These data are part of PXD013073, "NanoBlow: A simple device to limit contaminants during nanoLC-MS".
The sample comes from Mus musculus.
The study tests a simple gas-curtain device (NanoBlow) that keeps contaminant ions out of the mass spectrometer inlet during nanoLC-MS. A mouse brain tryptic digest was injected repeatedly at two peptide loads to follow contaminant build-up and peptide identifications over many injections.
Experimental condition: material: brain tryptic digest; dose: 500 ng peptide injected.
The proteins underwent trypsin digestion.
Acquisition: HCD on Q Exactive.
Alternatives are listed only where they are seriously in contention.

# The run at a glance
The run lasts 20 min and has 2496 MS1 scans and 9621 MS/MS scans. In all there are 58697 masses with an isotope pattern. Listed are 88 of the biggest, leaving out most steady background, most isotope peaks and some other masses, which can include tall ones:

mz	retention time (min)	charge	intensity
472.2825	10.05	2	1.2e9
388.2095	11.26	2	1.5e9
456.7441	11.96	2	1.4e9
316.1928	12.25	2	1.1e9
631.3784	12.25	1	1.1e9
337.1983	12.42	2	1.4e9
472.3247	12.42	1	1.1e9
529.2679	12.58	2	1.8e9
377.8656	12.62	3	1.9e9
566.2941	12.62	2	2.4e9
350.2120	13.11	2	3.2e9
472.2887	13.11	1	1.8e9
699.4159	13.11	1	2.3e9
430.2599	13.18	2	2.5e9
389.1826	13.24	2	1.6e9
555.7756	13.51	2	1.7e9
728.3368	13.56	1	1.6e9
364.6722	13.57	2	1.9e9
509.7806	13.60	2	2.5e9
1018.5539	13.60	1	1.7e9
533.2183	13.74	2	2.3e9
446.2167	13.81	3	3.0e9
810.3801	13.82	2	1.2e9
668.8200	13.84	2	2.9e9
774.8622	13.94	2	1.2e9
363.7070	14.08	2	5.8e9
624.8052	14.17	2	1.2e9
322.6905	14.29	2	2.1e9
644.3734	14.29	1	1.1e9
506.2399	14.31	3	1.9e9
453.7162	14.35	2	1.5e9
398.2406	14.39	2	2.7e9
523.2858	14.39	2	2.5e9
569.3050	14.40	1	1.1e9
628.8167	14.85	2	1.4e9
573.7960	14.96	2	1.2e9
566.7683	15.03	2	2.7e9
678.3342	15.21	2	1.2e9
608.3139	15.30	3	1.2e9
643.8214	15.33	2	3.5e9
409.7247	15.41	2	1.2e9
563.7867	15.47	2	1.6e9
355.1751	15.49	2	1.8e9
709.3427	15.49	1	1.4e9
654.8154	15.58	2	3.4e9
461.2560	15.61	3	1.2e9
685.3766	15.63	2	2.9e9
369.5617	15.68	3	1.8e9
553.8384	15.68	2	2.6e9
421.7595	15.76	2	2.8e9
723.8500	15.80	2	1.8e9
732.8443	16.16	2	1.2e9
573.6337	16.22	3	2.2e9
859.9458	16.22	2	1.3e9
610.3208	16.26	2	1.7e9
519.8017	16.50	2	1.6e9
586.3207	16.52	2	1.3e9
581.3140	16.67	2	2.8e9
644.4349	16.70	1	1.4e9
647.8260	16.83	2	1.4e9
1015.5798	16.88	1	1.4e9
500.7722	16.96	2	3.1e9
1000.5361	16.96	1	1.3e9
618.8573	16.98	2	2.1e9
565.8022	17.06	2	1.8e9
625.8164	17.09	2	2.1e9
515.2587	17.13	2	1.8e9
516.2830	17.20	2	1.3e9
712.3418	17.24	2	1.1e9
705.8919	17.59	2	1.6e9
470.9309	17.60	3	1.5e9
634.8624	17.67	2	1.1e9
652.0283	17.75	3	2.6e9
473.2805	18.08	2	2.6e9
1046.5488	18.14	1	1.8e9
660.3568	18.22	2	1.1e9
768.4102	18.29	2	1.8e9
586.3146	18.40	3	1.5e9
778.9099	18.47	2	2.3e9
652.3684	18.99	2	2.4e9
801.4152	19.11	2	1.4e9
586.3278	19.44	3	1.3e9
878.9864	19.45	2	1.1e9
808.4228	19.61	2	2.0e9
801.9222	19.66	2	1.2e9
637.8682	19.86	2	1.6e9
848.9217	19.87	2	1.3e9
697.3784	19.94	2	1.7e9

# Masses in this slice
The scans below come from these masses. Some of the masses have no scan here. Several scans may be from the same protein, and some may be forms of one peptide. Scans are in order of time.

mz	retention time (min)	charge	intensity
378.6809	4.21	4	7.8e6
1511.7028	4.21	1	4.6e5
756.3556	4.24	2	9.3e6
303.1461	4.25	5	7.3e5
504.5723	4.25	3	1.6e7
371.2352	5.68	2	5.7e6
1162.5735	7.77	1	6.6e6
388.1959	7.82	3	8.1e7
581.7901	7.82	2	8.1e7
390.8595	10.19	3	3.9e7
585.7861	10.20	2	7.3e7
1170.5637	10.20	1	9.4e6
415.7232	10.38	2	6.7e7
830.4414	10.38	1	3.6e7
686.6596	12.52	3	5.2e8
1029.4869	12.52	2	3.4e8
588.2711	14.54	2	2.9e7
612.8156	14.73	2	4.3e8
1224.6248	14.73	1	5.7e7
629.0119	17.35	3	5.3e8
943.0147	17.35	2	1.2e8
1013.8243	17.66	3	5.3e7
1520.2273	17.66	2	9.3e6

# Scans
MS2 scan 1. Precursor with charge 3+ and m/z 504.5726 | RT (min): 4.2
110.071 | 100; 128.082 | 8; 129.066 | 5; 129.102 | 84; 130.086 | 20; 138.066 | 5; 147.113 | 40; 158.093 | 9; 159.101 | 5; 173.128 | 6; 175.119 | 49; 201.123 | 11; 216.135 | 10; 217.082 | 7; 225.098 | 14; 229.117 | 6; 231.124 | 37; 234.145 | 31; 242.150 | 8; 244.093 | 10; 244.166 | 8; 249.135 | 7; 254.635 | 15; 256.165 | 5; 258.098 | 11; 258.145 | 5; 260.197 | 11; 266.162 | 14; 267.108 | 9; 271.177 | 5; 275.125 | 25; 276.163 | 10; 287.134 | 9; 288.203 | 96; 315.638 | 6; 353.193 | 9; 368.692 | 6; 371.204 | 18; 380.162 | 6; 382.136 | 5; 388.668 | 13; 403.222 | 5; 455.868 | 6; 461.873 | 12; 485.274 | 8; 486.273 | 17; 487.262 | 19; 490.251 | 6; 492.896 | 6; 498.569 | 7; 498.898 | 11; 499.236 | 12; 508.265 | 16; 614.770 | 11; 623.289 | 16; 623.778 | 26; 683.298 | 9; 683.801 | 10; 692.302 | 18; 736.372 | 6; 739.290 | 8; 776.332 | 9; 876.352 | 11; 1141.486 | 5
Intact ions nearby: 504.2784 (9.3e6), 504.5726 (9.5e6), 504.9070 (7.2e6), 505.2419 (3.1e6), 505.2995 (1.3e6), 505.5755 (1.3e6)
Peptide: KHHEDEIDHHSK [secure]
Protein: ATPase inhibitor, mitochondrial (Atp5if1, O35143)
Explained peaks: 147.113 y1 +K, 234.145 y2 +S, 371.204 y3 +H, 508.265 y4 +H, 254.635 y4++, 623.289 y5 +D, 736.372 y6 +I, 368.692 y6++, 623.778 y10++, 692.302 y11++ +H, 461.873 y11+++, 266.162 b2 +KH, 403.222 b3 +H, 776.332 b6 +EDE, 388.668 b6++, 1141.486 b9 +IDH, 683.298 b11++ +HS, 129.102 y1-H2O, 130.086 y1-NH3, 216.135 y2-H2O, 353.193 y3-H2O, 490.251 y4-H2O, 614.770 y10-H2O++, 683.801 y11-NH3++, 249.135 b2-NH3, 315.638 b5-NH3++, 380.162 b6-NH3++, 498.569 parent-H2O+++, 498.898 parent-NH3+++, 201.123 internal ID-CO, 225.098 internal HS, 229.117 internal ID, 267.108 internal HE, 275.125 internal HH, 382.136 internal HED, 110.071 Imm-H, 499.236 parent-NH3+++ M+1

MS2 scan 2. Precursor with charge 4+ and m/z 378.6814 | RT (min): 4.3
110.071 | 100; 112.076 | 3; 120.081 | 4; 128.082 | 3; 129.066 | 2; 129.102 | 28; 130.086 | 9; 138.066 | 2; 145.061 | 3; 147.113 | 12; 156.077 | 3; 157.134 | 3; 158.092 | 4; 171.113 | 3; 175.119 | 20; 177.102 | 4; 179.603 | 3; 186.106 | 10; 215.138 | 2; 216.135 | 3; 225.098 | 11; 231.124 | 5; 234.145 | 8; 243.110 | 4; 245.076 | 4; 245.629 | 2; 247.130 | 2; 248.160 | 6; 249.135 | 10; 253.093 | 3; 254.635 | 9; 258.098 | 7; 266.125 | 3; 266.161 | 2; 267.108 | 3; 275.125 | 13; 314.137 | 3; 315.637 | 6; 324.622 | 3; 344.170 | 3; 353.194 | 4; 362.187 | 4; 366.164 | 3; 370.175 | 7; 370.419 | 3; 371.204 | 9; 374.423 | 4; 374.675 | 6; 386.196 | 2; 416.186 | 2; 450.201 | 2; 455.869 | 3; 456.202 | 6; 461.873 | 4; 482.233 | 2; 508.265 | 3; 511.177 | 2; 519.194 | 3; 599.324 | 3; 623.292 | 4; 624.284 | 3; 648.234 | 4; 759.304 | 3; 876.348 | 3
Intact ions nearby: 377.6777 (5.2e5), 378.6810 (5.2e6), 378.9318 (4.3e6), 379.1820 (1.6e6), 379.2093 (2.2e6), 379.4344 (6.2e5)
The same neutral mass as scan 1, in a different charge state and at about the same time. Recurring here: scan 1's b2, y1, y2, y3, y4, y4++, y5 and y11+++.
Peptide: KHHEDEIDHHSK [secure]
Protein: ATPase inhibitor, mitochondrial (Atp5if1, O35143)
Explained peaks: 147.113 y1 +K, 234.145 y2 +S, 371.204 y3 +H, 186.106 y3++, 508.265 y4 +H, 254.635 y4++, 623.292 y5 +D, 416.186 y10+++, 461.873 y11+++ +H, 266.161 b2 +KH, 455.869 b11+++, 129.102 y1-H2O, 130.086 y1-NH3, 216.135 y2-H2O, 353.194 y3-H2O, 177.102 y3-H2O++, 245.629 y4-H2O++, 249.135 b2-NH3, 386.196 b3-NH3, 315.637 b5-NH3++, 759.304 b6-NH3, 374.423 parent-NH3++++, 225.098 internal HS, 245.076 internal ED, 247.130 internal HH-CO, 253.093 internal DH, 267.108 internal HE, 275.125 internal HH, 511.177 internal HEDE, 519.194 internal HHED, 110.071 Imm-H, 374.675 parent-NH3++++ M+1

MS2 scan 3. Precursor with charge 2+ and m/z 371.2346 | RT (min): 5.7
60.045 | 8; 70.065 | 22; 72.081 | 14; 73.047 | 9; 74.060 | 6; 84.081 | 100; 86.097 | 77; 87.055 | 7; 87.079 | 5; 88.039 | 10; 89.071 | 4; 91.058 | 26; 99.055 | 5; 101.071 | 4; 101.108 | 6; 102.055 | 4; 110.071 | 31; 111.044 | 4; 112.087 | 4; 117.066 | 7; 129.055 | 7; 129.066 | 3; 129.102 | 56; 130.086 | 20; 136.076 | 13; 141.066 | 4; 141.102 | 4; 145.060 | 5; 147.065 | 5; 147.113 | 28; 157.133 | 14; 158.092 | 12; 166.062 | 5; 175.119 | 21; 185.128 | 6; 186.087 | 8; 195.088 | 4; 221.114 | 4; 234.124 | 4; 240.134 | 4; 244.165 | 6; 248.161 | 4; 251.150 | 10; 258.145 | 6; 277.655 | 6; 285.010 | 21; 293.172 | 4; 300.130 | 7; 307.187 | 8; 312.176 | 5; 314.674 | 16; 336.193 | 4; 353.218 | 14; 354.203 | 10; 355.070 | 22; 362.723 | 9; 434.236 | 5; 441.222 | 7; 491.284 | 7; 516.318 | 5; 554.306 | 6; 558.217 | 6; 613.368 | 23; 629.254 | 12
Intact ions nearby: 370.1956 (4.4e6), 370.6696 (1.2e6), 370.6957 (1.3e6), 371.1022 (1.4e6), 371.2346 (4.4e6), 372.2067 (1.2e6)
Peptide: KPAAAGVK [probable]
Protein: Histone H1.5 (H1-5, P43276)
Explained peaks: 147.113 y1 +K, 516.318 y6, 613.368 y7 +P, 307.187 y7++, 129.102 y1-H2O, 130.086 y1-NH3, 240.134 b6-NH3++, 101.108 a1, 362.723 parent-NH3++, 70.065 Imm-P, 72.081 Imm-V, 84.081 Imm-K-NH3

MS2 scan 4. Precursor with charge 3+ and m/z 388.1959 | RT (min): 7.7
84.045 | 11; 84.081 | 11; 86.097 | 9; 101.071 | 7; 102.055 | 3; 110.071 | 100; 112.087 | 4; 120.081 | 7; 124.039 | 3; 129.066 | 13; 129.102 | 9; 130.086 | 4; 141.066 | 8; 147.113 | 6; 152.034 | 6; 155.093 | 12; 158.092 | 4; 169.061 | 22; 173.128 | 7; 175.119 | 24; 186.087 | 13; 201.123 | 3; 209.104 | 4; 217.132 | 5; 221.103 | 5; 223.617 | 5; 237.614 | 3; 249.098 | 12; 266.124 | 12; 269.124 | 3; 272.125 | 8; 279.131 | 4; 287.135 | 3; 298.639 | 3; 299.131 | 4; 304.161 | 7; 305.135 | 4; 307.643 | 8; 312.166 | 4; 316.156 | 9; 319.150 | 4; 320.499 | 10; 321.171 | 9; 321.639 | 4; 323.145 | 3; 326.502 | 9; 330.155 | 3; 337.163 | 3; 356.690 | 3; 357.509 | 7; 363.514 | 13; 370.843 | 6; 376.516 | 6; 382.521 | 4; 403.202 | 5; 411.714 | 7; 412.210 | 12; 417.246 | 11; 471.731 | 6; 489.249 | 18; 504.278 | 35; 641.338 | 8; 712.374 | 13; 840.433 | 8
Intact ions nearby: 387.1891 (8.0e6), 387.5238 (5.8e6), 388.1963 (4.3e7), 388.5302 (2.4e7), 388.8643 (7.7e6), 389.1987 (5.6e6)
Peptide: GQHQAHSLER [secure]
Protein: Myelin proteolipid protein (Plp1, P60202)
Explained peaks: 175.119 y1 +R, 304.161 y2 +E, 417.246 y3 +L, 504.278 y4 +S, 641.338 y5 +H, 321.171 y5++, 712.374 y6 +A, 356.690 y6++, 840.433 y7 +Q, 489.249 y8++ +H, 326.502 y8+++, 186.087 b2 +GQ, 323.145 b3 +H, 330.155 b6++ +QAH, 287.135 y2-NH3, 312.166 y5-H2O++, 411.714 y7-H2O++, 412.210 y7-NH3++, 169.061 b2-NH3, 305.135 b3-H2O, 321.639 b6-NH3++, 158.092 a2, 382.521 parent-NH3+++, 173.128 internal SL-CO, 201.123 internal SL, 209.104 internal AH, 266.124 internal QH, 337.163 internal HQA, 84.045 Imm-E-H2O, 86.097 Imm-L/I, 101.071 Imm-Q, 102.055 Imm-E, 110.071 Imm-H, 112.087 Imm-R-NH3

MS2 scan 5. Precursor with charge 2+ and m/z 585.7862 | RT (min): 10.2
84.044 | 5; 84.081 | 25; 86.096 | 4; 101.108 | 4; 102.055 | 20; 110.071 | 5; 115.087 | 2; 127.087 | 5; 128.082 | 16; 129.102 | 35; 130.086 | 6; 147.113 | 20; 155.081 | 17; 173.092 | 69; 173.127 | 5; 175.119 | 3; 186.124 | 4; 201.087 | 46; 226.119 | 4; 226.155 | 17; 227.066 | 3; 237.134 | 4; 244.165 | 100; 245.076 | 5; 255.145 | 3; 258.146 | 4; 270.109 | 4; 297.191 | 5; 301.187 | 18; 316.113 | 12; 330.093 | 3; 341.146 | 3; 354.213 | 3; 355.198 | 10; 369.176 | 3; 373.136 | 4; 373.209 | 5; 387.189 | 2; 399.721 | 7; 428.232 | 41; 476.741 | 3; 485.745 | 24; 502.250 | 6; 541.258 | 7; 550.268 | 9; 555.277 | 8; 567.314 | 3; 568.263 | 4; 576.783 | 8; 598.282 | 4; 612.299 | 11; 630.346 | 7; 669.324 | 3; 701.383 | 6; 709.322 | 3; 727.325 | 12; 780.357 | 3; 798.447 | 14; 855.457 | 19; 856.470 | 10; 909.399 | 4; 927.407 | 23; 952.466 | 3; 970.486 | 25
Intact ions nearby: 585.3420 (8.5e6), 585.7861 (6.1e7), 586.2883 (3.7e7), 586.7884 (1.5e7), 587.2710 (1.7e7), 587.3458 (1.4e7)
Peptide: AEDGPAKEEPK [secure]
Protein: Neuromodulin (Gap43, P06837)
Explained peaks: 147.113 y1 +K, 244.165 y2 +P, 373.209 y3 +E, 502.250 y4 +E, 630.346 y5 +K, 701.383 y6 +A, 399.721 y7++ +P, 855.457 y8 +G, 428.232 y8++, 970.486 y9 +D, 485.745 y9++, 550.268 y10++ +E, 201.087 b2 +AE, 316.113 b3 +D, 373.136 b4 +G, 669.324 b7 +PAK, 927.407 b9 +EE, 129.102 y1-H2O, 130.086 y1-NH3, 226.155 y2-H2O, 355.198 y3-H2O, 952.466 y9-H2O, 476.741 y9-H2O++, 541.258 y10-H2O++, 780.357 b8-H2O, 909.399 b9-H2O, 173.092 a2, 576.783 parent-H2O++, 127.087 internal GP-CO, 155.081 internal GP, 226.119 internal GPA, 227.066 internal ED-H2O, 245.076 internal ED, 258.146 internal KE, 270.109 internal DGP, 297.191 internal PAK, 341.146 internal DGPA, 354.213 internal GPAK, 369.176 internal KEE-H2O, 387.189 internal KEE, 555.277 internal PAKEE, 84.044 Imm-E-H2O, 84.081 Imm-K-NH3, 101.108 Imm-K, 102.055 Imm-E

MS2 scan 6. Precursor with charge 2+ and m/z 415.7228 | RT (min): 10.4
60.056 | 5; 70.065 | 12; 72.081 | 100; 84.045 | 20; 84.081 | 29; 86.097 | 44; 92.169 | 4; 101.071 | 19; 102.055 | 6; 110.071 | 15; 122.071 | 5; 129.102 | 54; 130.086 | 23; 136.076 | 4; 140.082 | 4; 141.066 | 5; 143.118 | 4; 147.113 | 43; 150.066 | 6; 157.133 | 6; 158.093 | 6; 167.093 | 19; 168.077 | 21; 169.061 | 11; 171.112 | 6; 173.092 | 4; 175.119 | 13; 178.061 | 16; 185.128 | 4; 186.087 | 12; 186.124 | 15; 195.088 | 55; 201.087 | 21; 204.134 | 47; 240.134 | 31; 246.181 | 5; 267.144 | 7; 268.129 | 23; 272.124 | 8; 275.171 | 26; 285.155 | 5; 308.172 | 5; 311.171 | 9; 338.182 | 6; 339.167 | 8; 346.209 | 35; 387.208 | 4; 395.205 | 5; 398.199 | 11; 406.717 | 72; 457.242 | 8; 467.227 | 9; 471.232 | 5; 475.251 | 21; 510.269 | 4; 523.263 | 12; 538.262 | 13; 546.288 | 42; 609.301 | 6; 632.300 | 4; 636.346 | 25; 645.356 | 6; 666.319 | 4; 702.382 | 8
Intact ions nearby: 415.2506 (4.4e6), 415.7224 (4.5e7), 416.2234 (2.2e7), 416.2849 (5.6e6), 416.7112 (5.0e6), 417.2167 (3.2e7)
Peptide: QGVAEAAGK [secure]
Protein: Alpha-synuclein (Snca, O55042)
Explained peaks: 147.113 y1 +K, 204.134 y2 +G, 275.171 y3 +A, 346.209 y4 +A, 475.251 y5 +E, 546.288 y6 +A, 645.356 y7 +V, 702.382 y8 +G, 186.087 b2 +QG, 285.155 b3 +V, 129.102 y1-H2O, 130.086 y1-NH3, 186.124 y2-H2O, 457.242 y5-H2O, 168.077 b2-H2O, 169.061 b2-NH3, 267.144 b3-H2O, 268.129 b3-NH3, 338.182 b4-H2O, 339.167 b4-NH3, 467.227 b5-H2O, 538.262 b6-H2O, 609.301 b7-H2O, 666.319 b8-H2O, 101.071 a1, 158.093 a2, 406.717 parent-H2O++, 143.118 internal VA-CO, 171.112 internal VA, 173.092 internal AE-CO, 201.087 internal AE, 272.124 internal AEA, 72.081 Imm-V, 84.045 Imm-E-H2O, 84.081 Imm-K-NH3, 102.055 Imm-E

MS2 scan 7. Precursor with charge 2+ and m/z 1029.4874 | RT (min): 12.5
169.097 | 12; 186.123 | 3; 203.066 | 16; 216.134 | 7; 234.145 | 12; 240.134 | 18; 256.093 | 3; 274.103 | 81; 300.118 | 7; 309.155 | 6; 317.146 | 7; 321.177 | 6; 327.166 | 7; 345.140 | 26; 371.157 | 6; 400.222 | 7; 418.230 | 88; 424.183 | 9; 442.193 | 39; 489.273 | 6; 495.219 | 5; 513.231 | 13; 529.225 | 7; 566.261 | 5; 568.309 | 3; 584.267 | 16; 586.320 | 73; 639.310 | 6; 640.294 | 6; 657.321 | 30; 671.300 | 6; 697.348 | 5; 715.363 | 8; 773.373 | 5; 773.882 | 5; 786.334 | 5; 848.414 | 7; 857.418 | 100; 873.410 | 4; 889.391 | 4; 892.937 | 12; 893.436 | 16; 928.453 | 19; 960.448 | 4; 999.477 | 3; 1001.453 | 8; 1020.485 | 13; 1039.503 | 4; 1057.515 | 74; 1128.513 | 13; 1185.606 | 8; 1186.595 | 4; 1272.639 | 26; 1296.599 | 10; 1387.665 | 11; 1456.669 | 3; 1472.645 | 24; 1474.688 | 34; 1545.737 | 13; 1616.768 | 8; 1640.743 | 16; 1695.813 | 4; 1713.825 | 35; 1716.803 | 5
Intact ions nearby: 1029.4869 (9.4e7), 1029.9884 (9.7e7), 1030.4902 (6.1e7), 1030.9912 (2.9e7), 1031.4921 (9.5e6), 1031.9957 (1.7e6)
Peptide: SDAAPAASDSKPSSAEPAPSSK [secure]
Protein: Brain acid soluble protein 1 (Basp1, Q91XV3)
Explained peaks: 234.145 y2 +SK, 321.177 y3 +S, 418.230 y4 +P, 586.320 y6 +PA, 715.363 y7 +E, 1057.515 y11, 1185.606 y12 +K, 1272.639 y13 +S, 1387.665 y14 +D, 1474.688 y15 +S, 1545.737 y16 +A, 773.373 y16++, 1616.768 y17 +A, 1713.825 y18 +P, 857.418 y18++, 892.937 y19++ +A, 928.453 y20++ +A, 203.066 b2 +SD, 274.103 b3 +A, 345.140 b4 +A, 442.193 b5 +P, 513.231 b6 +A, 584.267 b7 +A, 671.300 b8 +S, 1001.453 b11 +DSK, 1472.645 b16, 1640.743 b18 +PA, 216.134 y2-H2O, 400.222 y4-H2O, 568.309 y6-H2O, 697.348 y7-H2O, 1039.503 y11-H2O, 1695.813 y18-H2O, 848.414 y18-H2O++, 256.093 b3-H2O, 424.183 b5-H2O, 495.219 b6-H2O, 566.261 b7-H2O, 317.146 a4, 1020.485 parent-H2O++, 169.097 internal AP, 240.134 internal AAP, 327.166 internal PAAS, 529.225 internal PAASDS, 773.882 y16++ M+1, 893.436 y19++ M+1

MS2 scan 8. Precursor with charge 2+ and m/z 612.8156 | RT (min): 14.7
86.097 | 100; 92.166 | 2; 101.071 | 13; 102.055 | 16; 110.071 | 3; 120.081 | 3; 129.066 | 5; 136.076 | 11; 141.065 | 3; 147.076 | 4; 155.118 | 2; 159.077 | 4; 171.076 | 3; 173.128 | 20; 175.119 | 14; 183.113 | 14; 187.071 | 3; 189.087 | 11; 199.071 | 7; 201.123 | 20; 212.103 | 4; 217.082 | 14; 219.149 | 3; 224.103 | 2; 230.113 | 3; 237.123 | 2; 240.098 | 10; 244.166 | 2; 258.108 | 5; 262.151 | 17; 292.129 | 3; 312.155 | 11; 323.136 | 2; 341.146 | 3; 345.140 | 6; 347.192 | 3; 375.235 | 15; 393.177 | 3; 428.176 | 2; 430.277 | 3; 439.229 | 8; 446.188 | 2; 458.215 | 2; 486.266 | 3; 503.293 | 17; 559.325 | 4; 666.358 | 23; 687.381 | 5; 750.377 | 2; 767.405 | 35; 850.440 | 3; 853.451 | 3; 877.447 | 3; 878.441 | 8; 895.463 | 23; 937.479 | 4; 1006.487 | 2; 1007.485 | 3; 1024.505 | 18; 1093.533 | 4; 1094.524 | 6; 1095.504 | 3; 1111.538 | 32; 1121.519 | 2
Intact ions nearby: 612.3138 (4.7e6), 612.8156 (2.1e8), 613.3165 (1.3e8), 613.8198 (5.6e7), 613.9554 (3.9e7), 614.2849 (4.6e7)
Peptide: ISEQTYQLSR [secure]
Protein: Syntaxin-binding protein 1 (Stxbp1, O08599)
Explained peaks: 175.119 y1 +R, 262.151 y2 +S, 375.235 y3 +L, 503.293 y4 +Q, 666.358 y5 +Y, 767.405 y6 +T, 895.463 y7 +Q, 1024.505 y8 +E, 1111.538 y9 +S, 201.123 b2 +IS, 486.266 y4-NH3, 750.377 y6-NH3, 877.447 y7-H2O, 878.441 y7-NH3, 439.229 y7-H2O++, 1006.487 y8-H2O, 1007.485 y8-NH3, 1093.533 y9-H2O, 183.113 b2-H2O, 312.155 b3-H2O, 173.128 a2, 189.087 internal SE-CO, 199.071 internal SE-H2O, 212.103 internal QT-H2O, 217.082 internal SE, 230.113 internal QT, 240.098 internal EQ-H2O, 258.108 internal EQ, 292.129 internal YQ, 345.140 internal SEQ, 393.177 internal QTY, 446.188 internal SEQT, 86.097 Imm-L/I, 101.071 Imm-Q, 102.055 Imm-E, 136.076 Imm-Y

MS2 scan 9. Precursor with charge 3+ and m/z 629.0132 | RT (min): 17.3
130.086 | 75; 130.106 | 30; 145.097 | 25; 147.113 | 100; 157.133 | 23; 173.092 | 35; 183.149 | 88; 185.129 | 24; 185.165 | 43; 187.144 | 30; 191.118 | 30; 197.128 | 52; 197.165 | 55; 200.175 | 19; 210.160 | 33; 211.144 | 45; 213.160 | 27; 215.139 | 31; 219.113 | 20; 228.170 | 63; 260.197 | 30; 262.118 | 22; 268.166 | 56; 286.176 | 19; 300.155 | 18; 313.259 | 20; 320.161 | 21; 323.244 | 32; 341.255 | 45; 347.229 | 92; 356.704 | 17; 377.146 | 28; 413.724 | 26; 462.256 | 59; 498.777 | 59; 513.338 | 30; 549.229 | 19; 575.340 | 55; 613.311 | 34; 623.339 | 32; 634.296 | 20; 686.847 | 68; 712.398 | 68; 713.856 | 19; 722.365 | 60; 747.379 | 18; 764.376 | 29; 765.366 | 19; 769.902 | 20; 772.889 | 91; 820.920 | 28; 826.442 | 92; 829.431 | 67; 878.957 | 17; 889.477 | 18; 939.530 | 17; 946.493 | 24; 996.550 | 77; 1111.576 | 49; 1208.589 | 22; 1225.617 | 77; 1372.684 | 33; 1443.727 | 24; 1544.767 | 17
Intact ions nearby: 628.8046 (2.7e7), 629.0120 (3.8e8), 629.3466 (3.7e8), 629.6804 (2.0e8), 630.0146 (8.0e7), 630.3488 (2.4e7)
Peptide: KVITAFNDGLNHLDSLK [secure]
Protein: Beta-globin (Hbb-bs, A8DUK4)
Explained peaks: 147.113 y1 +K, 260.197 y2 +L, 347.229 y3 +S, 462.256 y4 +D, 575.340 y5 +L, 712.398 y6 +H, 356.704 y6++, 826.442 y7 +N, 413.724 y7++, 939.530 y8 +L, 996.550 y9 +G, 498.777 y9++, 1111.576 y10 +D, 1225.617 y11 +N, 613.311 y11++, 1372.684 y12 +F, 686.847 y12++, 1443.727 y13 +A, 722.365 y13++, 1544.767 y14 +T, 772.889 y14++, 829.431 y15++ +I, 878.957 y16++ +V, 228.170 b2 +KV, 341.255 b3 +I, 513.338 b5 +TA, 889.477 b8 +FND, 946.493 b9 +G, 769.902 b14++, 130.086 y1-NH3, 1208.589 y11-NH3, 713.856 y13-NH3++, 764.376 y14-NH3++, 820.920 y15-NH3++, 210.160 b2-H2O, 211.144 b2-NH3, 323.244 b3-H2O, 200.175 a2, 313.259 a3, 623.339 parent-NH3+++, 145.097 internal TA-CO, 173.092 internal TA, 185.165 internal VI-CO, 187.144 internal IT-CO, 191.118 internal AF-CO, 197.128 internal IT-H2O, 213.160 internal VI, 215.139 internal IT, 219.113 internal AF, 262.118 internal FN, 268.166 internal ITA-H2O, 286.176 internal ITA, 320.161 internal TAF, 377.146 internal FND

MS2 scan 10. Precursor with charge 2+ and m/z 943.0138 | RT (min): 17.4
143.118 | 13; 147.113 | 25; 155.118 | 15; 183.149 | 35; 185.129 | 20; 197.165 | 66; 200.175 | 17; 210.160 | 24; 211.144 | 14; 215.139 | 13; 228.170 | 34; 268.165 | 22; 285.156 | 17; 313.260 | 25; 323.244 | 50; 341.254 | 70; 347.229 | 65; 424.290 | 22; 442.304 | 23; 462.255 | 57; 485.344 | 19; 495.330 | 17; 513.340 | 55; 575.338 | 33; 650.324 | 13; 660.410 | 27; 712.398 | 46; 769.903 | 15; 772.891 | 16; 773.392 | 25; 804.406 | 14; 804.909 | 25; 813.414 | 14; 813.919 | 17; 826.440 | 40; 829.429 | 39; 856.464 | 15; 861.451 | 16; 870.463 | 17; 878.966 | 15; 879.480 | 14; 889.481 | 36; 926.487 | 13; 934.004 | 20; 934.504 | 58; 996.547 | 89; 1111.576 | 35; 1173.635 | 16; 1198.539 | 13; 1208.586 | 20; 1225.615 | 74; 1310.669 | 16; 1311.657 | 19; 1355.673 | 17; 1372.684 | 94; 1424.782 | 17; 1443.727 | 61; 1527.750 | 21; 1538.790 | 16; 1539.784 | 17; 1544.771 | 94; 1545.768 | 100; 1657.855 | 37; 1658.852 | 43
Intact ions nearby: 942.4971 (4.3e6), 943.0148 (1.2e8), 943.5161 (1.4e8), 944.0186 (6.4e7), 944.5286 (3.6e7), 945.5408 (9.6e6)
Same neutral mass as scan 9, in a different charge state and at about the same time. The peaks in common include scan 9's y10, y11, y12, y13, y14, y14++, y15++ and y16++.
Peptide: KVITAFNDGLNHLDSLK [secure]
Protein: Beta-globin (Hbb-bs, A8DUK4)
Explained peaks: 147.113 y1 +K, 347.229 y3 +SL, 462.255 y4 +D, 575.338 y5 +L, 712.398 y6 +H, 826.440 y7 +N, 996.547 y9 +GL, 1111.576 y10 +D, 1225.615 y11 +N, 1372.684 y12 +F, 1443.727 y13 +A, 1544.771 y14 +T, 772.891 y14++, 1657.855 y15 +I, 829.429 y15++, 878.966 y16++ +V, 228.170 b2 +KV, 341.254 b3 +I, 442.304 b4 +T, 513.340 b5 +A, 660.410 b6 +F, 889.481 b8 +ND, 1173.635 b11 +GLN, 1310.669 b12 +H, 1538.790 b14 +LD, 769.903 b14++, 813.414 b15++ +S, 1208.586 y11-NH3, 1355.673 y12-NH3, 1527.750 y14-NH3, 210.160 b2-H2O, 211.144 b2-NH3, 323.244 b3-H2O, 424.290 b4-H2O, 495.330 b5-H2O, 804.406 b15-H2O++, 804.909 b15-NH3++, 861.451 b16-NH3++, 200.175 a2, 313.260 a3, 485.344 a5, 934.004 parent-H2O++, 934.504 parent-NH3++, 215.139 internal IT, 285.156 internal GLN, 773.392 y14++ M+1, 813.919 b15++ M+1, 1539.784 b14 M+1, 1545.768 y14 M+1, 1658.852 y15 M+1

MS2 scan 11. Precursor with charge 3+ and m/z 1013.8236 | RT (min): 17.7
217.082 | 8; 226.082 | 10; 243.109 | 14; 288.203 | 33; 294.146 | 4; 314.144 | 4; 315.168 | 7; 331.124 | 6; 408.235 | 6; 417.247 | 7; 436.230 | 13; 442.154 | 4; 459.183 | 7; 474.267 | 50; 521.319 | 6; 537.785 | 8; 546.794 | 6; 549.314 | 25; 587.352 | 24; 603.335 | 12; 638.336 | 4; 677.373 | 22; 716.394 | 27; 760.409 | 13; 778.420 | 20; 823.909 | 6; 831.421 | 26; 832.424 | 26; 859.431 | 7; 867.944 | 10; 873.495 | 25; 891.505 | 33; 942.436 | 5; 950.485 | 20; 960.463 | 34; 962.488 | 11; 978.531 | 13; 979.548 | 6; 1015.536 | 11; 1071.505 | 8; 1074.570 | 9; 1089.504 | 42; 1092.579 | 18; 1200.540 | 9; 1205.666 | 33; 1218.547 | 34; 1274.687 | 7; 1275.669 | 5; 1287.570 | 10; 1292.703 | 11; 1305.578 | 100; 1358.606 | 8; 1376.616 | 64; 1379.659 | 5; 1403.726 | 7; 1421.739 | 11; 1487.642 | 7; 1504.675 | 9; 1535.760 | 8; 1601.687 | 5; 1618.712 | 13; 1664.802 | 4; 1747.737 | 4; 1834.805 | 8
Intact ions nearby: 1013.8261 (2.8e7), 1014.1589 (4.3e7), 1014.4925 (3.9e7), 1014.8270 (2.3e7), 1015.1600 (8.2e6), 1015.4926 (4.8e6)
Peptide: AVQHLQTISNLSENQASEEEDELGELR [secure]
Protein: Protein phosphatase 1 regulatory subunit 1B (Ppp1r1b, Q60829)
Explained peaks: 288.203 y2 +LR, 417.247 y3 +E, 474.267 y4 +G, 587.352 y5 +L, 716.394 y6 +E, 831.421 y7 +D, 960.463 y8 +E, 1089.504 y9 +E, 1218.547 y10 +E, 1305.578 y11 +S, 1376.616 y12 +A, 1504.675 y13 +Q, 1618.712 y14 +N, 1834.805 y16 +SE, 436.230 b4, 549.314 b5 +L, 677.373 b6 +Q, 778.420 b7 +T, 891.505 b8 +I, 978.531 b9 +S, 1092.579 b10 +N, 546.794 b10++, 1205.666 b11 +L, 603.335 b11++, 1292.703 b12 +S, 1421.739 b13 +E, 832.424 b15++ +NQ, 867.944 b16++ +A, 1071.505 y9-H2O, 1200.540 y10-H2O, 1287.570 y11-H2O, 1358.606 y12-H2O, 1487.642 y13-NH3, 1601.687 y14-NH3, 760.409 b7-H2O, 873.495 b8-H2O, 1074.570 b10-H2O, 537.785 b10-H2O++, 1274.687 b12-H2O, 1275.669 b12-NH3, 638.336 b12-NH3++, 1403.726 b13-H2O, 823.909 b15-NH3++, 859.431 b16-NH3++, 408.235 a4, 521.319 a5, 217.082 internal SE, 243.109 internal NQ, 314.144 internal NQA, 315.168 internal ISN, 331.124 internal SEN, 459.183 internal SENQ

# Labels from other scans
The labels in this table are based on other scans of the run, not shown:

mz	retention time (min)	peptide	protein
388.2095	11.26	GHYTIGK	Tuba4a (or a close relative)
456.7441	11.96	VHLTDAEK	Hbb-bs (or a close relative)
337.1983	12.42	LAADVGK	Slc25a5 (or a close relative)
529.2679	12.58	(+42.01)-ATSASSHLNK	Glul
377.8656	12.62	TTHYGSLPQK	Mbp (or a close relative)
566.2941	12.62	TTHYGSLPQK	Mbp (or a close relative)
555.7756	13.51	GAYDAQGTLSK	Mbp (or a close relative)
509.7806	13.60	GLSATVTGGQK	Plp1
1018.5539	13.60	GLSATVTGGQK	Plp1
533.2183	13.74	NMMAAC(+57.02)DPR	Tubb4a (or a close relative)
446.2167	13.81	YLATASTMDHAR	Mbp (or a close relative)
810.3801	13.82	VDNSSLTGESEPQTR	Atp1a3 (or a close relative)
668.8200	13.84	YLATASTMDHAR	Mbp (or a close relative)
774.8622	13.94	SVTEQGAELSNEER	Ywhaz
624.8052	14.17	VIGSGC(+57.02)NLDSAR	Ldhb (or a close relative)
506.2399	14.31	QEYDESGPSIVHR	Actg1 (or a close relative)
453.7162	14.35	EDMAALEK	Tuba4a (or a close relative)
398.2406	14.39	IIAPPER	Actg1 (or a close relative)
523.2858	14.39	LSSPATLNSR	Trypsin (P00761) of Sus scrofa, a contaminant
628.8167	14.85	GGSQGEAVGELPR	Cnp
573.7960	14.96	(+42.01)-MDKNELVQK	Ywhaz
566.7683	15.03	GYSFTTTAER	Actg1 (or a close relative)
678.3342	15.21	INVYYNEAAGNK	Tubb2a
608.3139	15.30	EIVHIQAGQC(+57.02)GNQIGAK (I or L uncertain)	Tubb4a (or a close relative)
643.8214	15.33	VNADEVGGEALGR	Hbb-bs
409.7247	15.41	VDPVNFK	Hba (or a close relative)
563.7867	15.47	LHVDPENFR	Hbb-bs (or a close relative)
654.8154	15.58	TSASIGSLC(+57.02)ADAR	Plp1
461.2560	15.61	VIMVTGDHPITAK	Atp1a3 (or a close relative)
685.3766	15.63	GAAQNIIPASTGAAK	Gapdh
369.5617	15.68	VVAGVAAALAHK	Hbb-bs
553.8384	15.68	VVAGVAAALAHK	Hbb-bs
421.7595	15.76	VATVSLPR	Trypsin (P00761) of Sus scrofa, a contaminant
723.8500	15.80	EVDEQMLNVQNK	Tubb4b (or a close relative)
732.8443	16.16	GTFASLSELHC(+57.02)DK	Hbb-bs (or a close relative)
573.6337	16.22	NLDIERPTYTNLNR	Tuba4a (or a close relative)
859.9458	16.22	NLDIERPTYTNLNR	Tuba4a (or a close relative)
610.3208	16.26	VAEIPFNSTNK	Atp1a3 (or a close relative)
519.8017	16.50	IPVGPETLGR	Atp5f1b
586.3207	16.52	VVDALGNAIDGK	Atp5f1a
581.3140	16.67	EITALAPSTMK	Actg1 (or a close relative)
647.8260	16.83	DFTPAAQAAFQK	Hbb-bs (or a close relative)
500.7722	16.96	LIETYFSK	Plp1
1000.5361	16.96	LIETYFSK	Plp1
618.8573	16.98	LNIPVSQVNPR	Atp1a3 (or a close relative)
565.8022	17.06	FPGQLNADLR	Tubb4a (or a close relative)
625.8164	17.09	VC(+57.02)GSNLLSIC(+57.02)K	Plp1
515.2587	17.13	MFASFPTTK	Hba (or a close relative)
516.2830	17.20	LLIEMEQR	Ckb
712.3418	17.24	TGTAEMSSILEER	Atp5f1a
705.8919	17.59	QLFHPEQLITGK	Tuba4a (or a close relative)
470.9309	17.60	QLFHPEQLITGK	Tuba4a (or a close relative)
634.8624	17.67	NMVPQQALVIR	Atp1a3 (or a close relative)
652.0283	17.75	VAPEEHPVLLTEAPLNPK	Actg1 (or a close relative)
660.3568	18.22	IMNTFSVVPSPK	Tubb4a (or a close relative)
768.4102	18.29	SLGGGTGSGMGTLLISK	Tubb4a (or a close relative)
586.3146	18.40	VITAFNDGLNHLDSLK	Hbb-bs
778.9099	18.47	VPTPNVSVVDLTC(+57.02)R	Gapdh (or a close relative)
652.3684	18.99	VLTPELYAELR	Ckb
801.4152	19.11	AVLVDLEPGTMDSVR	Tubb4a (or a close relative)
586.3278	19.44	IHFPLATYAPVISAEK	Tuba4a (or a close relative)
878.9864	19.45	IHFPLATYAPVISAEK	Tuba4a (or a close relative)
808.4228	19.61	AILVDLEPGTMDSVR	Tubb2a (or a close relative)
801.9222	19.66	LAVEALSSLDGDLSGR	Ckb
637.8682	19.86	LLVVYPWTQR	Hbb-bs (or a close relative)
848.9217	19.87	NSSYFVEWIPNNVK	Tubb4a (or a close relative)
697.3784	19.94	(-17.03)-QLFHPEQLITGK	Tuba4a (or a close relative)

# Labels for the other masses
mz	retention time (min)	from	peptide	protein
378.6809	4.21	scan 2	KHHEDEIDHHSK	Atp5if1
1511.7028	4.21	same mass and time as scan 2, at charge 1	KHHEDEIDHHSK	Atp5if1
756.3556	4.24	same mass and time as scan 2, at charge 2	KHHEDEIDHHSK	Atp5if1
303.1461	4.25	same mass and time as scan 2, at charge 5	KHHEDEIDHHSK	Atp5if1
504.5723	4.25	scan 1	KHHEDEIDHHSK	Atp5if1
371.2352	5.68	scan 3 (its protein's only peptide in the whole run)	KPAAAGVK	H1-5 (rests on one peptide)
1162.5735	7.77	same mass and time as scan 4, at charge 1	GQHQAHSLER	Plp1
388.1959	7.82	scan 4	GQHQAHSLER	Plp1
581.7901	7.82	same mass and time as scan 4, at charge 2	GQHQAHSLER	Plp1
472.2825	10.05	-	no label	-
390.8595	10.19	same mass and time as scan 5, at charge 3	AEDGPAKEEPK	Gap43
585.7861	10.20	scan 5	AEDGPAKEEPK	Gap43
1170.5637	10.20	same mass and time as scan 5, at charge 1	AEDGPAKEEPK	Gap43
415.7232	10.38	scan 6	QGVAEAAGK	Snca
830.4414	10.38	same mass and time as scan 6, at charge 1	QGVAEAAGK	Snca
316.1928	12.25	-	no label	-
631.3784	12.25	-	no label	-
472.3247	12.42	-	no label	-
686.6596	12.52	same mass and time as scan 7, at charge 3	SDAAPAASDSKPSSAEPAPSSK	Basp1
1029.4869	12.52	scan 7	SDAAPAASDSKPSSAEPAPSSK	Basp1
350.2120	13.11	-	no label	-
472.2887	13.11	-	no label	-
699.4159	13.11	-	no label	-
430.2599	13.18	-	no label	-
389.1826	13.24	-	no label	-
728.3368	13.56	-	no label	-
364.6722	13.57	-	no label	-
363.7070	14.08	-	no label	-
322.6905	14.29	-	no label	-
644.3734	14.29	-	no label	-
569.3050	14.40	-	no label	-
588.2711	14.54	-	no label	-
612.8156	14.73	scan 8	ISEQTYQLSR	Stxbp1
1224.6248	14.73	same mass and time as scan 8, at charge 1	ISEQTYQLSR	Stxbp1
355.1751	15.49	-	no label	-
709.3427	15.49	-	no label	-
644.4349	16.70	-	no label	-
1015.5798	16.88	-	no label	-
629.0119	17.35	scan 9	KVITAFNDGLNHLDSLK	Hbb-bs
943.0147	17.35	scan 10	KVITAFNDGLNHLDSLK	Hbb-bs
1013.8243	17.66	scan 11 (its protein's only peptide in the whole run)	AVQHLQTISNLSENQASEEEDELGELR	Ppp1r1b (rests on one peptide)
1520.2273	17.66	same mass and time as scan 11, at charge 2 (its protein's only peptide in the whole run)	AVQHLQTISNLSENQASEEEDELGELR	Ppp1r1b (rests on one peptide)
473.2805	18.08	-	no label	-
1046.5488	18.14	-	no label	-